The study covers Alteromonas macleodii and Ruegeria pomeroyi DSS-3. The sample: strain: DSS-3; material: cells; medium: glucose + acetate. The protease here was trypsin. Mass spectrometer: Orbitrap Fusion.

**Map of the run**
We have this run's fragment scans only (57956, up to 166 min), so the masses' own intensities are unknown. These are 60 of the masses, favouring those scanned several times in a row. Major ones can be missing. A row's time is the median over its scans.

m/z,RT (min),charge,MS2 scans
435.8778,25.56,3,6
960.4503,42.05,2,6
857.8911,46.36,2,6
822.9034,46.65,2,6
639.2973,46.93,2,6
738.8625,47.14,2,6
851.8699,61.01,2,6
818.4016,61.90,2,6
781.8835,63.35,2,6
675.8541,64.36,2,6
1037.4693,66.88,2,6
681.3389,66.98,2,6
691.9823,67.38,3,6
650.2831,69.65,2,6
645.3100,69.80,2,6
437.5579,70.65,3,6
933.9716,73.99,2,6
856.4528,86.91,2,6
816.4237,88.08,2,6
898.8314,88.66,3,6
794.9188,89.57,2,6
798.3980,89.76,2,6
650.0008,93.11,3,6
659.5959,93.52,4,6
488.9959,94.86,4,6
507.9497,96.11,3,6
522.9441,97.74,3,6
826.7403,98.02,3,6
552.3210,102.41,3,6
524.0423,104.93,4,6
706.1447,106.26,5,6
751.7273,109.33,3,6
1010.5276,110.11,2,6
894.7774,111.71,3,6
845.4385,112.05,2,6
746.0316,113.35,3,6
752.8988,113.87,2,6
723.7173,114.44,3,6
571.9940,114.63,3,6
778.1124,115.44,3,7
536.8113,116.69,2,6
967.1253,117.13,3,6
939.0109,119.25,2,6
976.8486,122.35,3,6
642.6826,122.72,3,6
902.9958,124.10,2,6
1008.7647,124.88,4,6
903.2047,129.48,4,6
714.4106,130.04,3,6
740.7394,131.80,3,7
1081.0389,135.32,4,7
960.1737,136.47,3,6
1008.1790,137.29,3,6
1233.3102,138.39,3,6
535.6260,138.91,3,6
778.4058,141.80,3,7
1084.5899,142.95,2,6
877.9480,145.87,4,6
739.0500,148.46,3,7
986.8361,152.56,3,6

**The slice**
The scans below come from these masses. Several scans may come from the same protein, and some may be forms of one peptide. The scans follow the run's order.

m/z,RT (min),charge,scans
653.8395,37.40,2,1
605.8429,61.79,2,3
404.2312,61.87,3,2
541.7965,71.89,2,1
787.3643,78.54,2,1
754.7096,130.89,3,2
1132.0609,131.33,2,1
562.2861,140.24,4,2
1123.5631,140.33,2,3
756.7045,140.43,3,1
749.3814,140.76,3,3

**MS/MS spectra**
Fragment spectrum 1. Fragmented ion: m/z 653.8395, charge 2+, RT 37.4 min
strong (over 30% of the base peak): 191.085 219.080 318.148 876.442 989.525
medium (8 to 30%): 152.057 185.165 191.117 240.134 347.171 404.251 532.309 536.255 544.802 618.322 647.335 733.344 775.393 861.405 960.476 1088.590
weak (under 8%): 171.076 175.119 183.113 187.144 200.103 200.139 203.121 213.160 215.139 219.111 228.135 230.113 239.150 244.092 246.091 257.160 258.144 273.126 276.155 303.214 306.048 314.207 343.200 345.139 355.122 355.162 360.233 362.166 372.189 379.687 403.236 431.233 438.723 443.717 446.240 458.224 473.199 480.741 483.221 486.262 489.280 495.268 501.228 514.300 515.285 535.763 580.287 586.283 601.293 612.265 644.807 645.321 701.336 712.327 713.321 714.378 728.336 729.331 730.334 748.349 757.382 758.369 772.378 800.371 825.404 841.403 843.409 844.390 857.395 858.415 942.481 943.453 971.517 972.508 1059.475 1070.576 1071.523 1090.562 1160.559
Peak annotations: 185.165 internal-VL-CO | 187.144 internal-LT-CO | 191.085 a2+ | 213.160 internal-VL | 215.139 internal-LT | 219.080 b2+ | 230.113 internal-TQ | 244.092 internal-QD | 257.160 internal-QK | 258.144 y2-H2O+ | 276.155 y2+ | 314.207 internal-VLT | 318.148 b3+ | 343.200 internal-LTQ | 345.139 internal-TQD | 372.189 internal-DQK | 379.687 y6-NH3++ | 403.236 a4+ | 404.251 y3+ | 431.233 b4+ | 438.723 y7++ | 458.224 internal-LTQD | 473.199 internal-TQDQ | 486.262 y8-H2O++ | 495.268 y8++ | 501.228 internal-DQKE | 514.300 y4-H2O+ | 515.285 y4-NH3+ | 532.309 y4+ | 544.802 y9++ | 645.321 prec-NH3++ | 647.335 y5+ | 757.382 y6-H2O+ | 758.369 y6-NH3+ | 775.393 y6+ | 876.442 y7+ | 971.517 y8-H2O+ | 972.508 y8-NH3+ | 989.525 y8+ | 1070.576 y9-H2O+ | 1088.590 y9+ | 1160.559 b10+
Peptide: SMVLTQDQKEK
Posterior probability: 0.99
From: ATP-dependent zinc metalloprotease FtsH (ftsH, Q5LNU8)

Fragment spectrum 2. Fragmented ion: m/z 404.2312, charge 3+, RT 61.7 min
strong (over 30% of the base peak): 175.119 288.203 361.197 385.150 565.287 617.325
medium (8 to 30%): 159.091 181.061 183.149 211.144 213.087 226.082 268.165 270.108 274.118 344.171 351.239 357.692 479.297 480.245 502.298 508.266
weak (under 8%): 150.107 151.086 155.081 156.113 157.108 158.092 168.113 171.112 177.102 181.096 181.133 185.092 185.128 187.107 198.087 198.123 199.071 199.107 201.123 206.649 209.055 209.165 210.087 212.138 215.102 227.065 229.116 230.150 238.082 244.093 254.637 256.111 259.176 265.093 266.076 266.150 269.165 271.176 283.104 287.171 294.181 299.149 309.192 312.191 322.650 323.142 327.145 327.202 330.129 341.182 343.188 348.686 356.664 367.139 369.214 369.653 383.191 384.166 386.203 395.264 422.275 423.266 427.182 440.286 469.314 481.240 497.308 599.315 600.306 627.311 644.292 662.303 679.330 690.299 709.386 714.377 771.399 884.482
Peak annotations: 157.108 y1-H2O+ | 158.092 y1-NH3+ | 175.119 y1+ | 212.138 b2-H2O+ | 230.150 b2+ | 268.165 internal-PLG | 270.108 internal-GPD | 271.176 y2-NH3+ | 288.203 y2+ | 294.181 internal-TPL-H2O | 309.192 b3-H2O+ | 312.191 internal-TPL | 327.202 b3+ | 330.129 internal-DVD | 348.686 y6-H2O++ | 357.692 y6++ | 369.214 internal-TPLG | 383.191 internal-LGPD | 386.203 y7++ | 422.275 b4-H2O+ | 427.182 internal-PDVD | 440.286 b4+ | 469.314 a5+ | 479.297 b5-H2O+ | 480.245 internal-PLGPD | 497.308 b5+ | 502.298 y4+ | 599.315 y5-H2O+ | 617.325 y5+ | 709.386 b7+ | 714.377 y6+ | 771.399 y7+ | 884.482 y8+
Peptide: KTPLGPDVDLR
Posterior probability: 0.99
From: ATP-dependent zinc metalloprotease FtsH (ftsH, Q5LNU8)

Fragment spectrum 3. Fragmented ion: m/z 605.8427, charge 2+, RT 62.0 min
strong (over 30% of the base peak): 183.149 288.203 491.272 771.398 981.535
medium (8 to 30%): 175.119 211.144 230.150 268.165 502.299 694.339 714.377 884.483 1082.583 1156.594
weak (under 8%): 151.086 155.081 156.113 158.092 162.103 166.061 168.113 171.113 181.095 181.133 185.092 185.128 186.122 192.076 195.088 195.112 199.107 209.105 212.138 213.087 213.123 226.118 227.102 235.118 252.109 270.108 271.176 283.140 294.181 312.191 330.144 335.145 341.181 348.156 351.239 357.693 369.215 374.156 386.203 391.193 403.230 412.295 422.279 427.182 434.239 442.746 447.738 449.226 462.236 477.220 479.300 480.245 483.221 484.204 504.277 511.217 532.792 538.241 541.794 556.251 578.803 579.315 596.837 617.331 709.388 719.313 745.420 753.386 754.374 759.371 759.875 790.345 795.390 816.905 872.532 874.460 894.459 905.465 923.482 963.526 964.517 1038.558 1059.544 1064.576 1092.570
Same neutral mass as scan 2, in a different charge state and at about the same time. Recurring here: that scan's y2+, y4+, y5+, y6+, y6++, y7+, y7++ and y8+.
Peak annotations: 155.081 internal-GP | 158.092 y1-NH3+ | 171.113 internal-LG | 175.119 y1+ | 181.095 internal-TP-H2O | 183.149 internal-PL-CO | 185.092 internal-PD-CO | 199.107 internal-TP | 211.144 internal-PL | 212.138 b2-H2O+ | 213.087 internal-PD | 213.123 b2-NH3+ | 230.150 b2+ | 268.165 internal-PLG | 270.108 internal-GPD | 271.176 y2-NH3+ | 288.203 y2+ | 294.181 internal-TPL-H2O | 312.191 internal-TPL | 357.693 y6++ | 369.215 internal-TPLG | 386.203 y7++ | 403.230 y3+ | 422.279 b4-H2O+ | 427.182 internal-PDVD | 442.746 y8++ | 479.300 b5-H2O+ | 480.245 internal-PLGPD | 491.272 y9++ | 502.299 y4+ | 532.792 y10-H2O++ | 541.794 y10++ | 579.315 internal-PLGPDV | 596.837 prec-H2O++ | 617.331 y5+ | 709.388 b7+ | 714.377 y6+ | 753.386 y7-H2O+ | 754.374 y7-NH3+ | 771.398 y7+ | 884.483 y8+ | 905.465 b9-H2O+ | 923.482 b9+ | 963.526 y9-H2O+ | 964.517 y9-NH3+ | 981.535 y9+ | 1064.576 y10-H2O+ | 1082.583 y10+
Peptide: KTPLGPDVDLR
Posterior probability: 0.99
From: ATP-dependent zinc metalloprotease FtsH (ftsH, Q5LNU8)

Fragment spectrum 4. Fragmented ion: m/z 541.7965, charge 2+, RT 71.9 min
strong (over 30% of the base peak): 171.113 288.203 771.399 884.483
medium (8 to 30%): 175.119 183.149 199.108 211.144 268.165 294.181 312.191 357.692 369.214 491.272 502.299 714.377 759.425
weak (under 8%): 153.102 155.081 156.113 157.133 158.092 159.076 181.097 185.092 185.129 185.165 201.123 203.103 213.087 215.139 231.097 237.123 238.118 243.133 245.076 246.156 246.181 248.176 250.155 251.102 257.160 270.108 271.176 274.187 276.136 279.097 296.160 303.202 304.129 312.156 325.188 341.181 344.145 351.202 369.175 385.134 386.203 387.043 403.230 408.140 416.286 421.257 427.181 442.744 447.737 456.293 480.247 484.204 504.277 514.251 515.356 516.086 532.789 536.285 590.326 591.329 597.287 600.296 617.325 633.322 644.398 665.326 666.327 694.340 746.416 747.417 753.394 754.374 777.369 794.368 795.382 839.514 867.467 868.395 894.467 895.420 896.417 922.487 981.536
Compared with scan 3, the neutral mass is about 128.09 Da lighter. Shared peaks include that scan's y6+, y6++, y7+, y7++, y8+, y8++, y9+ and y9++. Moved by the same mass: scan 3's b9+ to 795.382 (b8+ here).
Peak annotations: 155.081 internal-GP | 158.092 y1-NH3+ | 171.113 a2+ | 175.119 y1+ | 181.097 b2-H2O+ | 183.149 internal-PL-CO | 185.092 internal-PD-CO | 199.108 b2+ | 211.144 internal-PL | 213.087 internal-PD | 268.165 internal-PLG | 270.108 internal-GPD | 271.176 y2-NH3+ | 288.203 y2+ | 294.181 b3-H2O+ | 312.156 internal-PDV | 312.191 b3+ | 351.202 b4-H2O+ | 357.692 y6++ | 369.175 internal-GPDV | 369.214 b4+ | 386.203 y7++ | 403.230 y3+ | 427.181 internal-PDVD | 442.744 y8++ | 480.247 internal-PLGPD | 491.272 y9++ | 502.299 y4+ | 532.789 prec-H2O++ | 600.296 y5-NH3+ | 617.325 y5+ | 714.377 y6+ | 753.394 y7-H2O+ | 754.374 y7-NH3+ | 771.399 y7+ | 795.382 b8+ | 884.483 y8+ | 981.536 y9+
Peptide: TPLGPDVDLR
Posterior probability: 0.99
From: ATP-dependent zinc metalloprotease FtsH (ftsH, Q5LNU8)
Another precursor seems to contribute: ALTEEDFVR, 2+, precursor 540.27. Ions: 185.129 b2+ | 274.187 y2+ | 421.257 y3+ | 536.285 y4+ | 665.326 y5+ | 794.368 y6+ | 895.420 y7+

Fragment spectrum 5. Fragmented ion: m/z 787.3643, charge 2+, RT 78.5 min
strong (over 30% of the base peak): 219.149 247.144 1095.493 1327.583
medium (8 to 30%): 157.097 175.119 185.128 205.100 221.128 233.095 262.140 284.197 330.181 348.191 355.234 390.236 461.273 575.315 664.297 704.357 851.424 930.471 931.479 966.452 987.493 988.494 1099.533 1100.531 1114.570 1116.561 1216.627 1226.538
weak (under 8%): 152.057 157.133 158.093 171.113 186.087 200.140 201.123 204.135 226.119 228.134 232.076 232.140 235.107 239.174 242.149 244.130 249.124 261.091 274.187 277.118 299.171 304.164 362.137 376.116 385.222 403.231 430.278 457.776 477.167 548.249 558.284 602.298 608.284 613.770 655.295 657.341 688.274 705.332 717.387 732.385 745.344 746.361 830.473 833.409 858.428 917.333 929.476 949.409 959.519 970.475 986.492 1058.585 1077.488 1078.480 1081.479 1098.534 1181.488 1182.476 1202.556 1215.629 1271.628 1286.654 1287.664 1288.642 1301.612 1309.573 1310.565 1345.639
Peak annotations: 158.093 internal-NA-CO | 186.087 internal-NA | 200.140 internal-AK | 201.123 internal-VT | 205.100 internal-TM-CO | 219.149 a2+ | 233.095 internal-TM | 244.130 y2-H2O+ | 247.144 b2+ | 249.124 internal-FE-CO | 261.091 internal-ME | 262.140 y2+ | 277.118 internal-FE | 330.181 b3-H2O+ | 348.191 b3+ | 362.137 internal-TME | 376.116 internal-MED | 390.236 y3+ | 461.273 y4+ | 477.167 internal-TMED | 548.249 y9++ | 558.284 y5-NH3+ | 575.315 y5+ | 613.770 y10++ | 655.295 y11-H2O++ | 664.297 y11++ | 704.357 y6+ | 833.409 y7-H2O+ | 851.424 y7+ | 966.452 y8+ | 1077.488 y9-H2O+ | 1095.493 y9+ | 1226.538 y10+ | 1309.573 y11-H2O+ | 1310.565 y11-NH3+ | 1327.583 y11+
Peptide: FVTMEDFENAKDK
Posterior probability: 0.99
From: ATP-dependent zinc metalloprotease FtsH (ftsH, Q5LNU8)
Another precursor seems to contribute: DKRGEAPFSVDANLLHTSSEGK, 3+, precursor 786.73. Ions: 204.135 y2+ | 608.284 y6+ | 745.344 y7+ | 858.428 y8+ | 1271.628 y12+

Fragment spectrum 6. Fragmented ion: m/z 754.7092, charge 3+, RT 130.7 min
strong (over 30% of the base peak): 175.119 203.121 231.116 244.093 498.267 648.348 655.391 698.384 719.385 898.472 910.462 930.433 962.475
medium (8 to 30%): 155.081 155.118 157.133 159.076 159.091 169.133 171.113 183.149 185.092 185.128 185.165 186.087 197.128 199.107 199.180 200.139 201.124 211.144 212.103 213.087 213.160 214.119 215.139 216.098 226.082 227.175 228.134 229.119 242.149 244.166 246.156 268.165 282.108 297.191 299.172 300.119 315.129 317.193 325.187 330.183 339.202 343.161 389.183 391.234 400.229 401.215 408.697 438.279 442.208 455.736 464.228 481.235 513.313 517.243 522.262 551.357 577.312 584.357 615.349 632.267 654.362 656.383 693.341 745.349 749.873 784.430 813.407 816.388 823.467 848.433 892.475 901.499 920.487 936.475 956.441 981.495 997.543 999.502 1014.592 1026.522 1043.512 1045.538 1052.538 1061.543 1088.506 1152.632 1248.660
Peak annotations: 159.076 b2+ | 175.119 y1+ | 216.098 internal-SGA | 228.134 a3+ | 244.093 internal-GAD | 246.156 y2+ | 299.172 internal-LAN | 315.129 internal-NEA | 317.193 y3+ | 343.161 internal-VNE | 389.183 internal-PGFS | 400.229 y4-CH4SO+ | 442.208 b5-H2O+ | 464.228 y4+ | 513.313 y5-CH4SO+ | 517.243 internal-PGFSGA | 522.262 y10-H2O++ | 577.312 y5+ | 648.348 y6+ | 655.391 y7-CH4SO+ | 719.385 y7+ | 784.430 y8-CH4SO+ | 848.433 y8+ | 898.472 y9-CH4SO+ | 956.441 b11-H2O+ | 962.475 y9+ | 997.543 y10-CH4SO+ | 1052.538 y21++ | 1061.543 y10+ | 1088.506 b12+
Peptide: GTPGFSGADLANLVNEAALM[+15.9949]AAR
Posterior probability: 0.99
From: ATP-dependent zinc metalloprotease FtsH (ftsH, Q5LNU8)

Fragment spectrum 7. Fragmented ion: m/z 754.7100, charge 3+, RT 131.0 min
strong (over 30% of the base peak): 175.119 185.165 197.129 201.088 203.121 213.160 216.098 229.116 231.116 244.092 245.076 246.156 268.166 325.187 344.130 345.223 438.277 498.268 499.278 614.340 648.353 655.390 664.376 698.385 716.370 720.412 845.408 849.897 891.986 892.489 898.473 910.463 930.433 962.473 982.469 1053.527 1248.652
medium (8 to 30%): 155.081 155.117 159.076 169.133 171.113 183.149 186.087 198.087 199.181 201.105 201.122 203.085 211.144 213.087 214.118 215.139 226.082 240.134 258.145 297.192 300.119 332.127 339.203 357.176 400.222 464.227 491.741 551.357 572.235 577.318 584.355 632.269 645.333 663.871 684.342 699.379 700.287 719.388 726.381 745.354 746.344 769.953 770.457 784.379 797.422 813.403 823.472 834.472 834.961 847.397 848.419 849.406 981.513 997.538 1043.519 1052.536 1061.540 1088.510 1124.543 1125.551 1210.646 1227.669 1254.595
Same precursor as scan 6 and at about the same time. The peaks in common include scan 6's y4+, y5+, y6+, y7+, y8+, y9+, y10+ and y21++.
Peak annotations: 159.076 b2+ | 175.119 y1+ | 246.156 y2+ | 464.227 y4+ | 577.318 y5+ | 584.355 y6-CH4SO+ | 648.353 y6+ | 655.390 y7-CH4SO+ | 719.388 y7+ | 848.419 y8+ | 898.473 y9-CH4SO+ | 962.473 y9+ | 997.538 y10-CH4SO+ | 1043.519 y10-H2O+ | 1052.536 y21++ | 1061.540 y10+ | 1088.510 b12+
Peptide: GTPGFSGADLANLVNEAALM[+15.9949]AAR
Posterior probability: 0.90
From: ATP-dependent zinc metalloprotease FtsH (ftsH, Q5LNU8)

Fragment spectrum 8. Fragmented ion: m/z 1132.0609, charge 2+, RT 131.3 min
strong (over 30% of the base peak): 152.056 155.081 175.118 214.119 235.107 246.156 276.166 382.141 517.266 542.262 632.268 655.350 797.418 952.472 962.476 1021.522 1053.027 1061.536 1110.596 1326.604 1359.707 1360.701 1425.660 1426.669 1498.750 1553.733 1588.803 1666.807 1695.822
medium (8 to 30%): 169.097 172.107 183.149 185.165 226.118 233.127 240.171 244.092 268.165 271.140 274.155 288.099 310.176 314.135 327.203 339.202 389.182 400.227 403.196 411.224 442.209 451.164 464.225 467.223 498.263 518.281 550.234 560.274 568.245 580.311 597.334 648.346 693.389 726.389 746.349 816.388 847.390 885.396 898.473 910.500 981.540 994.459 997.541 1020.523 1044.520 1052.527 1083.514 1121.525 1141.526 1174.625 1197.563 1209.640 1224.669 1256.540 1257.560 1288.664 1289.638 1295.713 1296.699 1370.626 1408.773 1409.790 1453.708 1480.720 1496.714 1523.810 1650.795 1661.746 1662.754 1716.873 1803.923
Relative to scan 7, the neutral mass is about 1.00 Da heavier. Shared peaks include that scan's y1+, y2+, y4+, y6+, y9+ and y10+. Moved by the same mass, divided by the ion's charge: that scan's y21++ to 1053.027.
Peak annotations: 175.118 y1+ | 246.156 y2+ | 442.209 b5-H2O+ | 464.225 y4+ | 648.346 y6+ | 885.396 b10-H2O+ | 898.473 y9-CH4SO+ | 962.476 y9+ | 997.541 y10-CH4SO+ | 1044.520 y10-NH3+ | 1053.027 y21++ | 1061.536 y10+ | 1174.625 y11+ | 1289.638 y12+ | 1296.699 y13-CH4SO+ | 1360.701 y13+ | 1588.803 y15+ | 1716.873 y17+ | 1803.923 y18+
Peptide: GTPGFSGADLAN[+0.9840]LVNEAALM[+15.9949]AAR
Posterior probability: 0.70
Lower-ranked matches: GTPGFSGADLANLVNEAALM[+15.9949]AAR picked at isotope +1, probability 0.15
From: ATP-dependent zinc metalloprotease FtsH (ftsH, Q5LNU8)

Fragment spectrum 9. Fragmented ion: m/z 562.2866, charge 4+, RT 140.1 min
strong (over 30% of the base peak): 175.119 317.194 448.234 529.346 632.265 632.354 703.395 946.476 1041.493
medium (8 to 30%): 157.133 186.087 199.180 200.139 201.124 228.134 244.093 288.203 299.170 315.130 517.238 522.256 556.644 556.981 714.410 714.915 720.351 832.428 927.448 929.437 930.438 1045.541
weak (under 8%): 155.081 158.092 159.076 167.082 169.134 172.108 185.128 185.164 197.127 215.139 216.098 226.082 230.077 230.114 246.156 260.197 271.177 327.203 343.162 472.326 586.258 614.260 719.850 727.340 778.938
Against scan 6, the neutral mass is about 15.99 Da lighter. Shared peaks include that scan's b2+, y1+, y2+ and y3+. Shifted by that mass: scan 6's y4+ to 448.234, y6+ to 632.354, y7+ to 703.395, y8+ to 832.428, y9+ to 946.476.
Peak annotations: 155.081 internal-PG | 157.133 internal-LA-CO | 158.092 y1-NH3+ | 159.076 b2+ | 175.119 y1+ | 185.128 internal-LA | 186.087 internal-AN | 216.098 internal-SGA | 226.082 internal-NE-H2O | 228.134 a3+ | 244.093 internal-NE | 246.156 y2+ | 299.170 internal-LAN | 315.130 internal-NEA | 317.194 y3+ | 327.203 internal-NLV | 343.162 internal-VNE | 448.234 y4+ | 517.238 internal-PGFSGA | 586.258 b7-H2O+ | 632.354 y6+ | 703.395 y7+ | 832.428 y8+ | 946.476 y9+ | 1045.541 y10+
Peptide: GTPGFSGADLANLVNEAALMAAR
Posterior probability: 0.90
From: ATP-dependent zinc metalloprotease FtsH (ftsH, Q5LNU8)

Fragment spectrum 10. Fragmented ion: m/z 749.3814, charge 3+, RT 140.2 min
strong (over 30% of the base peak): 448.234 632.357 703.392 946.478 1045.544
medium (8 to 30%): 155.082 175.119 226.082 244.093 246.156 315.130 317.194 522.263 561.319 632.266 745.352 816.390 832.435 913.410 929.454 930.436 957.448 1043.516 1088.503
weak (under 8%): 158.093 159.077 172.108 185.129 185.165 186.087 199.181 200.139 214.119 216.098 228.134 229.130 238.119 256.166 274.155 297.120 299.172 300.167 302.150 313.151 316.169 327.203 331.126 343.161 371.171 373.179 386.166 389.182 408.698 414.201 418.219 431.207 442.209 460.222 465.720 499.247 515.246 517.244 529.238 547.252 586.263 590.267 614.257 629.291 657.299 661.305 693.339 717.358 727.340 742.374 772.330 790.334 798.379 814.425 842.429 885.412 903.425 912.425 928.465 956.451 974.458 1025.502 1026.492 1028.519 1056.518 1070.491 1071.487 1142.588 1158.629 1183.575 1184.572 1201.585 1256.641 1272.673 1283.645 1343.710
Same neutral mass as scan 9, in a different charge state and at about the same time. Recurring here: scan 9's y2+, y3+, y4+, y6+, y7+, y8+, y9+ and y10+.
Peak annotations: 155.082 internal-PG | 158.093 y1-NH3+ | 159.077 b2+ | 175.119 y1+ | 185.129 internal-LA | 186.087 internal-AN | 214.119 internal-VN | 216.098 internal-SGA | 226.082 internal-NE-H2O | 228.134 a3+ | 229.130 y2-NH3+ | 238.119 b3-H2O+ | 244.093 internal-NE | 246.156 y2+ | 256.166 internal-AAL | 297.120 internal-NEA-H2O | 299.172 internal-LAN | 300.167 y3-NH3+ | 302.150 internal-PGF | 313.151 b4+ | 315.130 internal-NEA | 316.169 internal-ALM | 317.194 y3+ | 327.203 internal-NLV | 331.126 internal-SGAD | 343.161 internal-VNE | 386.166 internal-NEAA | 389.182 internal-PGFS | 414.201 internal-DLAN | 431.207 y4-NH3+ | 442.209 b5-H2O+ | 448.234 y4+ | 460.222 b5+ | 517.244 internal-PGFSGA | 529.238 b6-H2O+ | 547.252 b6+ | 561.319 y5+ | 586.263 b7-H2O+ | 632.357 y6+ | 657.299 b8-H2O+ | 703.392 y7+ | 772.330 b9-H2O+ | 790.334 b9+ | 814.425 y8-H2O+ | 832.435 y8+ | 885.412 b10-H2O+ | 903.425 b10+ | 928.465 y9-H2O+ | 929.454 y9-NH3+ | 946.478 y9+ | 956.451 b11-H2O+ | 974.458 b11+ | 1028.519 y10-NH3+ | 1045.544 y10+ | 1070.491 b12-H2O+ | 1071.487 b12-H2O+ 13C | 1088.503 b12+ | 1158.629 y11+ | 1183.575 b13-H2O+ | 1184.572 b13-H2O+ 13C | 1201.585 b13+ | 1272.673 y12+ | 1343.710 y13+
Peptide: GTPGFSGADLANLVNEAALMAAR
Posterior probability: 0.99
From: ATP-dependent zinc metalloprotease FtsH (ftsH, Q5LNU8)

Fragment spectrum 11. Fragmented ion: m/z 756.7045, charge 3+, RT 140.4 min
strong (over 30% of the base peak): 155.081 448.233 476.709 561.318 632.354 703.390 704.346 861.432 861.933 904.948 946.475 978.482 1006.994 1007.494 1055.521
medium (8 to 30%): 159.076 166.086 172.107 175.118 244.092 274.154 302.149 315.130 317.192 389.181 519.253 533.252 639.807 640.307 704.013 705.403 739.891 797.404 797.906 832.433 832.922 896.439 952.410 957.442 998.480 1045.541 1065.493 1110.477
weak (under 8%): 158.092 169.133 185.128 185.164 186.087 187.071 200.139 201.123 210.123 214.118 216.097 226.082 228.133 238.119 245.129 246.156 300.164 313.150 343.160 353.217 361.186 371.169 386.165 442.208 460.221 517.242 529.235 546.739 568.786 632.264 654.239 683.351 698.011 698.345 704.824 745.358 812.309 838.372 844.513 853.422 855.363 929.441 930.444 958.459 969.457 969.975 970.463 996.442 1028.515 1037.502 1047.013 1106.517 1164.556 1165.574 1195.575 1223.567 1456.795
Compared with scan 10, the neutral mass is about 21.97 Da heavier. Shared peaks include that scan's y3+, y4+, y5+, y6+, y7+, y8+, y9+ and y10+. Shifted by that mass: that scan's b9+ to 812.309, b11+ to 996.442, b12+ to 1110.477, b13+ to 1223.567.
Peak annotations: 155.081 internal-PG | 158.092 y1-NH3+ | 159.076 b2+ | 175.118 y1+ | 185.128 internal-LA | 186.087 internal-AN | 214.118 internal-VN | 216.097 internal-SGA | 226.082 internal-NE-H2O | 228.133 a3+ | 238.119 b3-H2O+ | 244.092 internal-NE | 245.129 internal-LM | 246.156 y2+ | 300.164 y3-NH3+ | 302.149 internal-PGF | 313.150 b4+ | 315.130 internal-NEA | 317.192 y3+ | 343.160 internal-VNE | 386.165 internal-NEAA | 389.181 internal-PGFS | 442.208 b5-H2O+ | 448.233 y4+ | 460.221 b5+ | 517.242 internal-PGFSGA | 529.235 b6-H2O+ | 561.318 y5+ | 632.354 y6+ | 703.390 y7+ | 704.013 y21+++ | 704.346 y21+++ 13C | 797.404 y15++ | 797.906 y15++ 13C | 812.309 b9+ | 832.433 y8+ | 832.922 y16++ | 861.432 y17++ | 861.933 y17++ 13C | 896.439 y18-NH3++ | 904.948 y18++ | 929.441 y9-NH3+ | 930.444 y9-NH3+ 13C | 946.475 y9+ | 969.975 y19-NH3++ | 978.482 y19++ | 996.442 b11+ | 998.480 y20-NH3++ | 1006.994 y20++ | 1007.494 y20++ 13C | 1028.515 y10-NH3+ | 1045.541 y10+ | 1047.013 y21-NH3++ | 1055.521 y21++ | 1110.477 b12+ | 1195.575 a13+ | 1223.567 b13+ | 1456.795 y14+
Peptide: GTPGFSGADLANLVNEAALMAAR with a sodium ion in place of a proton (+21.982 Da) (unlocalised)
Posterior probability: 0.90
From: ATP-dependent zinc metalloprotease FtsH (ftsH, Q5LNU8)

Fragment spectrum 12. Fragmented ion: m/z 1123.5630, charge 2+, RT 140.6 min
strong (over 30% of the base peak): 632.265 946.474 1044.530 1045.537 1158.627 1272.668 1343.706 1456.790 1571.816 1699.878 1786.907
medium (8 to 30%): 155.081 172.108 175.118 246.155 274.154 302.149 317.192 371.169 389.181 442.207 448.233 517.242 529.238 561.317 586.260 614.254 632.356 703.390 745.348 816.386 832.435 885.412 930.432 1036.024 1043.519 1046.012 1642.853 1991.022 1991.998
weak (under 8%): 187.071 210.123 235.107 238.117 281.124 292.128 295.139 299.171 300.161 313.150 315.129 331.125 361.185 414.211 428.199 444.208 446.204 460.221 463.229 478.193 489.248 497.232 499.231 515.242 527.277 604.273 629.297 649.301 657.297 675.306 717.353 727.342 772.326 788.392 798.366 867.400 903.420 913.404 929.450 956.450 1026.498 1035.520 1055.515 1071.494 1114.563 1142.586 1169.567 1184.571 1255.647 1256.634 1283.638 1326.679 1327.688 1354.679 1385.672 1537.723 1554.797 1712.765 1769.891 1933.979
The same neutral mass as scan 9, at another charge and at about the same time. Recurring here: scan 9's y2+, y3+, y4+, y6+, y7+, y8+, y9+ and y10+.
Peak annotations: 155.081 internal-PG | 175.118 y1+ | 187.071 internal-AD | 235.107 internal-FS | 238.117 b3-H2O+ | 246.155 y2+ | 292.128 internal-GFS | 295.139 b4-H2O+ | 299.171 internal-LAN | 302.149 internal-PGF | 313.150 b4+ | 315.129 internal-NEA | 317.192 y3+ | 331.125 internal-SGAD | 389.181 internal-PGFS | 442.207 b5-H2O+ | 446.204 internal-PGFSG | 448.233 y4+ | 460.221 b5+ | 517.242 internal-PGFSGA | 529.238 b6-H2O+ | 561.317 y5+ | 586.260 b7-H2O+ | 604.273 b7+ | 632.356 y6+ | 657.297 b8-H2O+ | 675.306 b8+ | 703.390 y7+ | 772.326 b9-H2O+ | 832.435 y8+ | 885.412 b10-H2O+ | 903.420 b10+ | 929.450 y9-NH3+ | 946.474 y9+ | 956.450 b11-H2O+ | 1035.520 y21-H2O++ | 1036.024 y21-NH3++ | 1044.530 y21++ | 1045.537 y10+ | 1114.563 prec-H2O++ | 1158.627 y11+ | 1255.647 y12-NH3+ | 1272.668 y12+ | 1326.679 y13-NH3+ | 1327.688 y13-NH3+ 13C | 1343.706 y13+ | 1456.790 y14+ | 1554.797 y15-NH3+ | 1571.816 y15+ | 1642.853 y16+ | 1699.878 y17+ | 1769.891 y18-NH3+ | 1786.907 y18+ | 1933.979 y19+
Peptide: GTPGFSGADLANLVNEAALMAAR
Posterior probability: 0.99
From: ATP-dependent zinc metalloprotease FtsH (ftsH, Q5LNU8)

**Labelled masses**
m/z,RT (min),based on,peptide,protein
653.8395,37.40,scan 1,SMVLTQDQKEK,ftsH
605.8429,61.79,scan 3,KTPLGPDVDLR,ftsH
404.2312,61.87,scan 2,KTPLGPDVDLR,ftsH
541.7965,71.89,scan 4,TPLGPDVDLR,ftsH
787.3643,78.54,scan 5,FVTMEDFENAKDK,ftsH
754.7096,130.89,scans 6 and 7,GTPGFSGADLANLVNEAALM[+15.9949]AAR,ftsH
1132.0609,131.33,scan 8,GTPGFSGADLAN[+0.9840]LVNEAALM[+15.9949]AAR (uncertain),ftsH
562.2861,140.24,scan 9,GTPGFSGADLANLVNEAALMAAR,ftsH
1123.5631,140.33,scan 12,GTPGFSGADLANLVNEAALMAAR,ftsH
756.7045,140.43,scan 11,GTPGFSGADLANLVNEAALMAAR with a sodium ion in place of a proton (+21.982 Da); the site is not settled,ftsH
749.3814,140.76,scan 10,GTPGFSGADLANLVNEAALMAAR,ftsH

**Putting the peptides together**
- Scans 1, 2, 3, 4, 5, 6, 7, 8, 9, 10, 11 and 12: 5 peptides of ATP-dependent zinc metalloprotease FtsH (ftsH, Q5LNU8). These scans cover residues 341-351, 356-378, 383-395 and 404-414 of its 639 residues.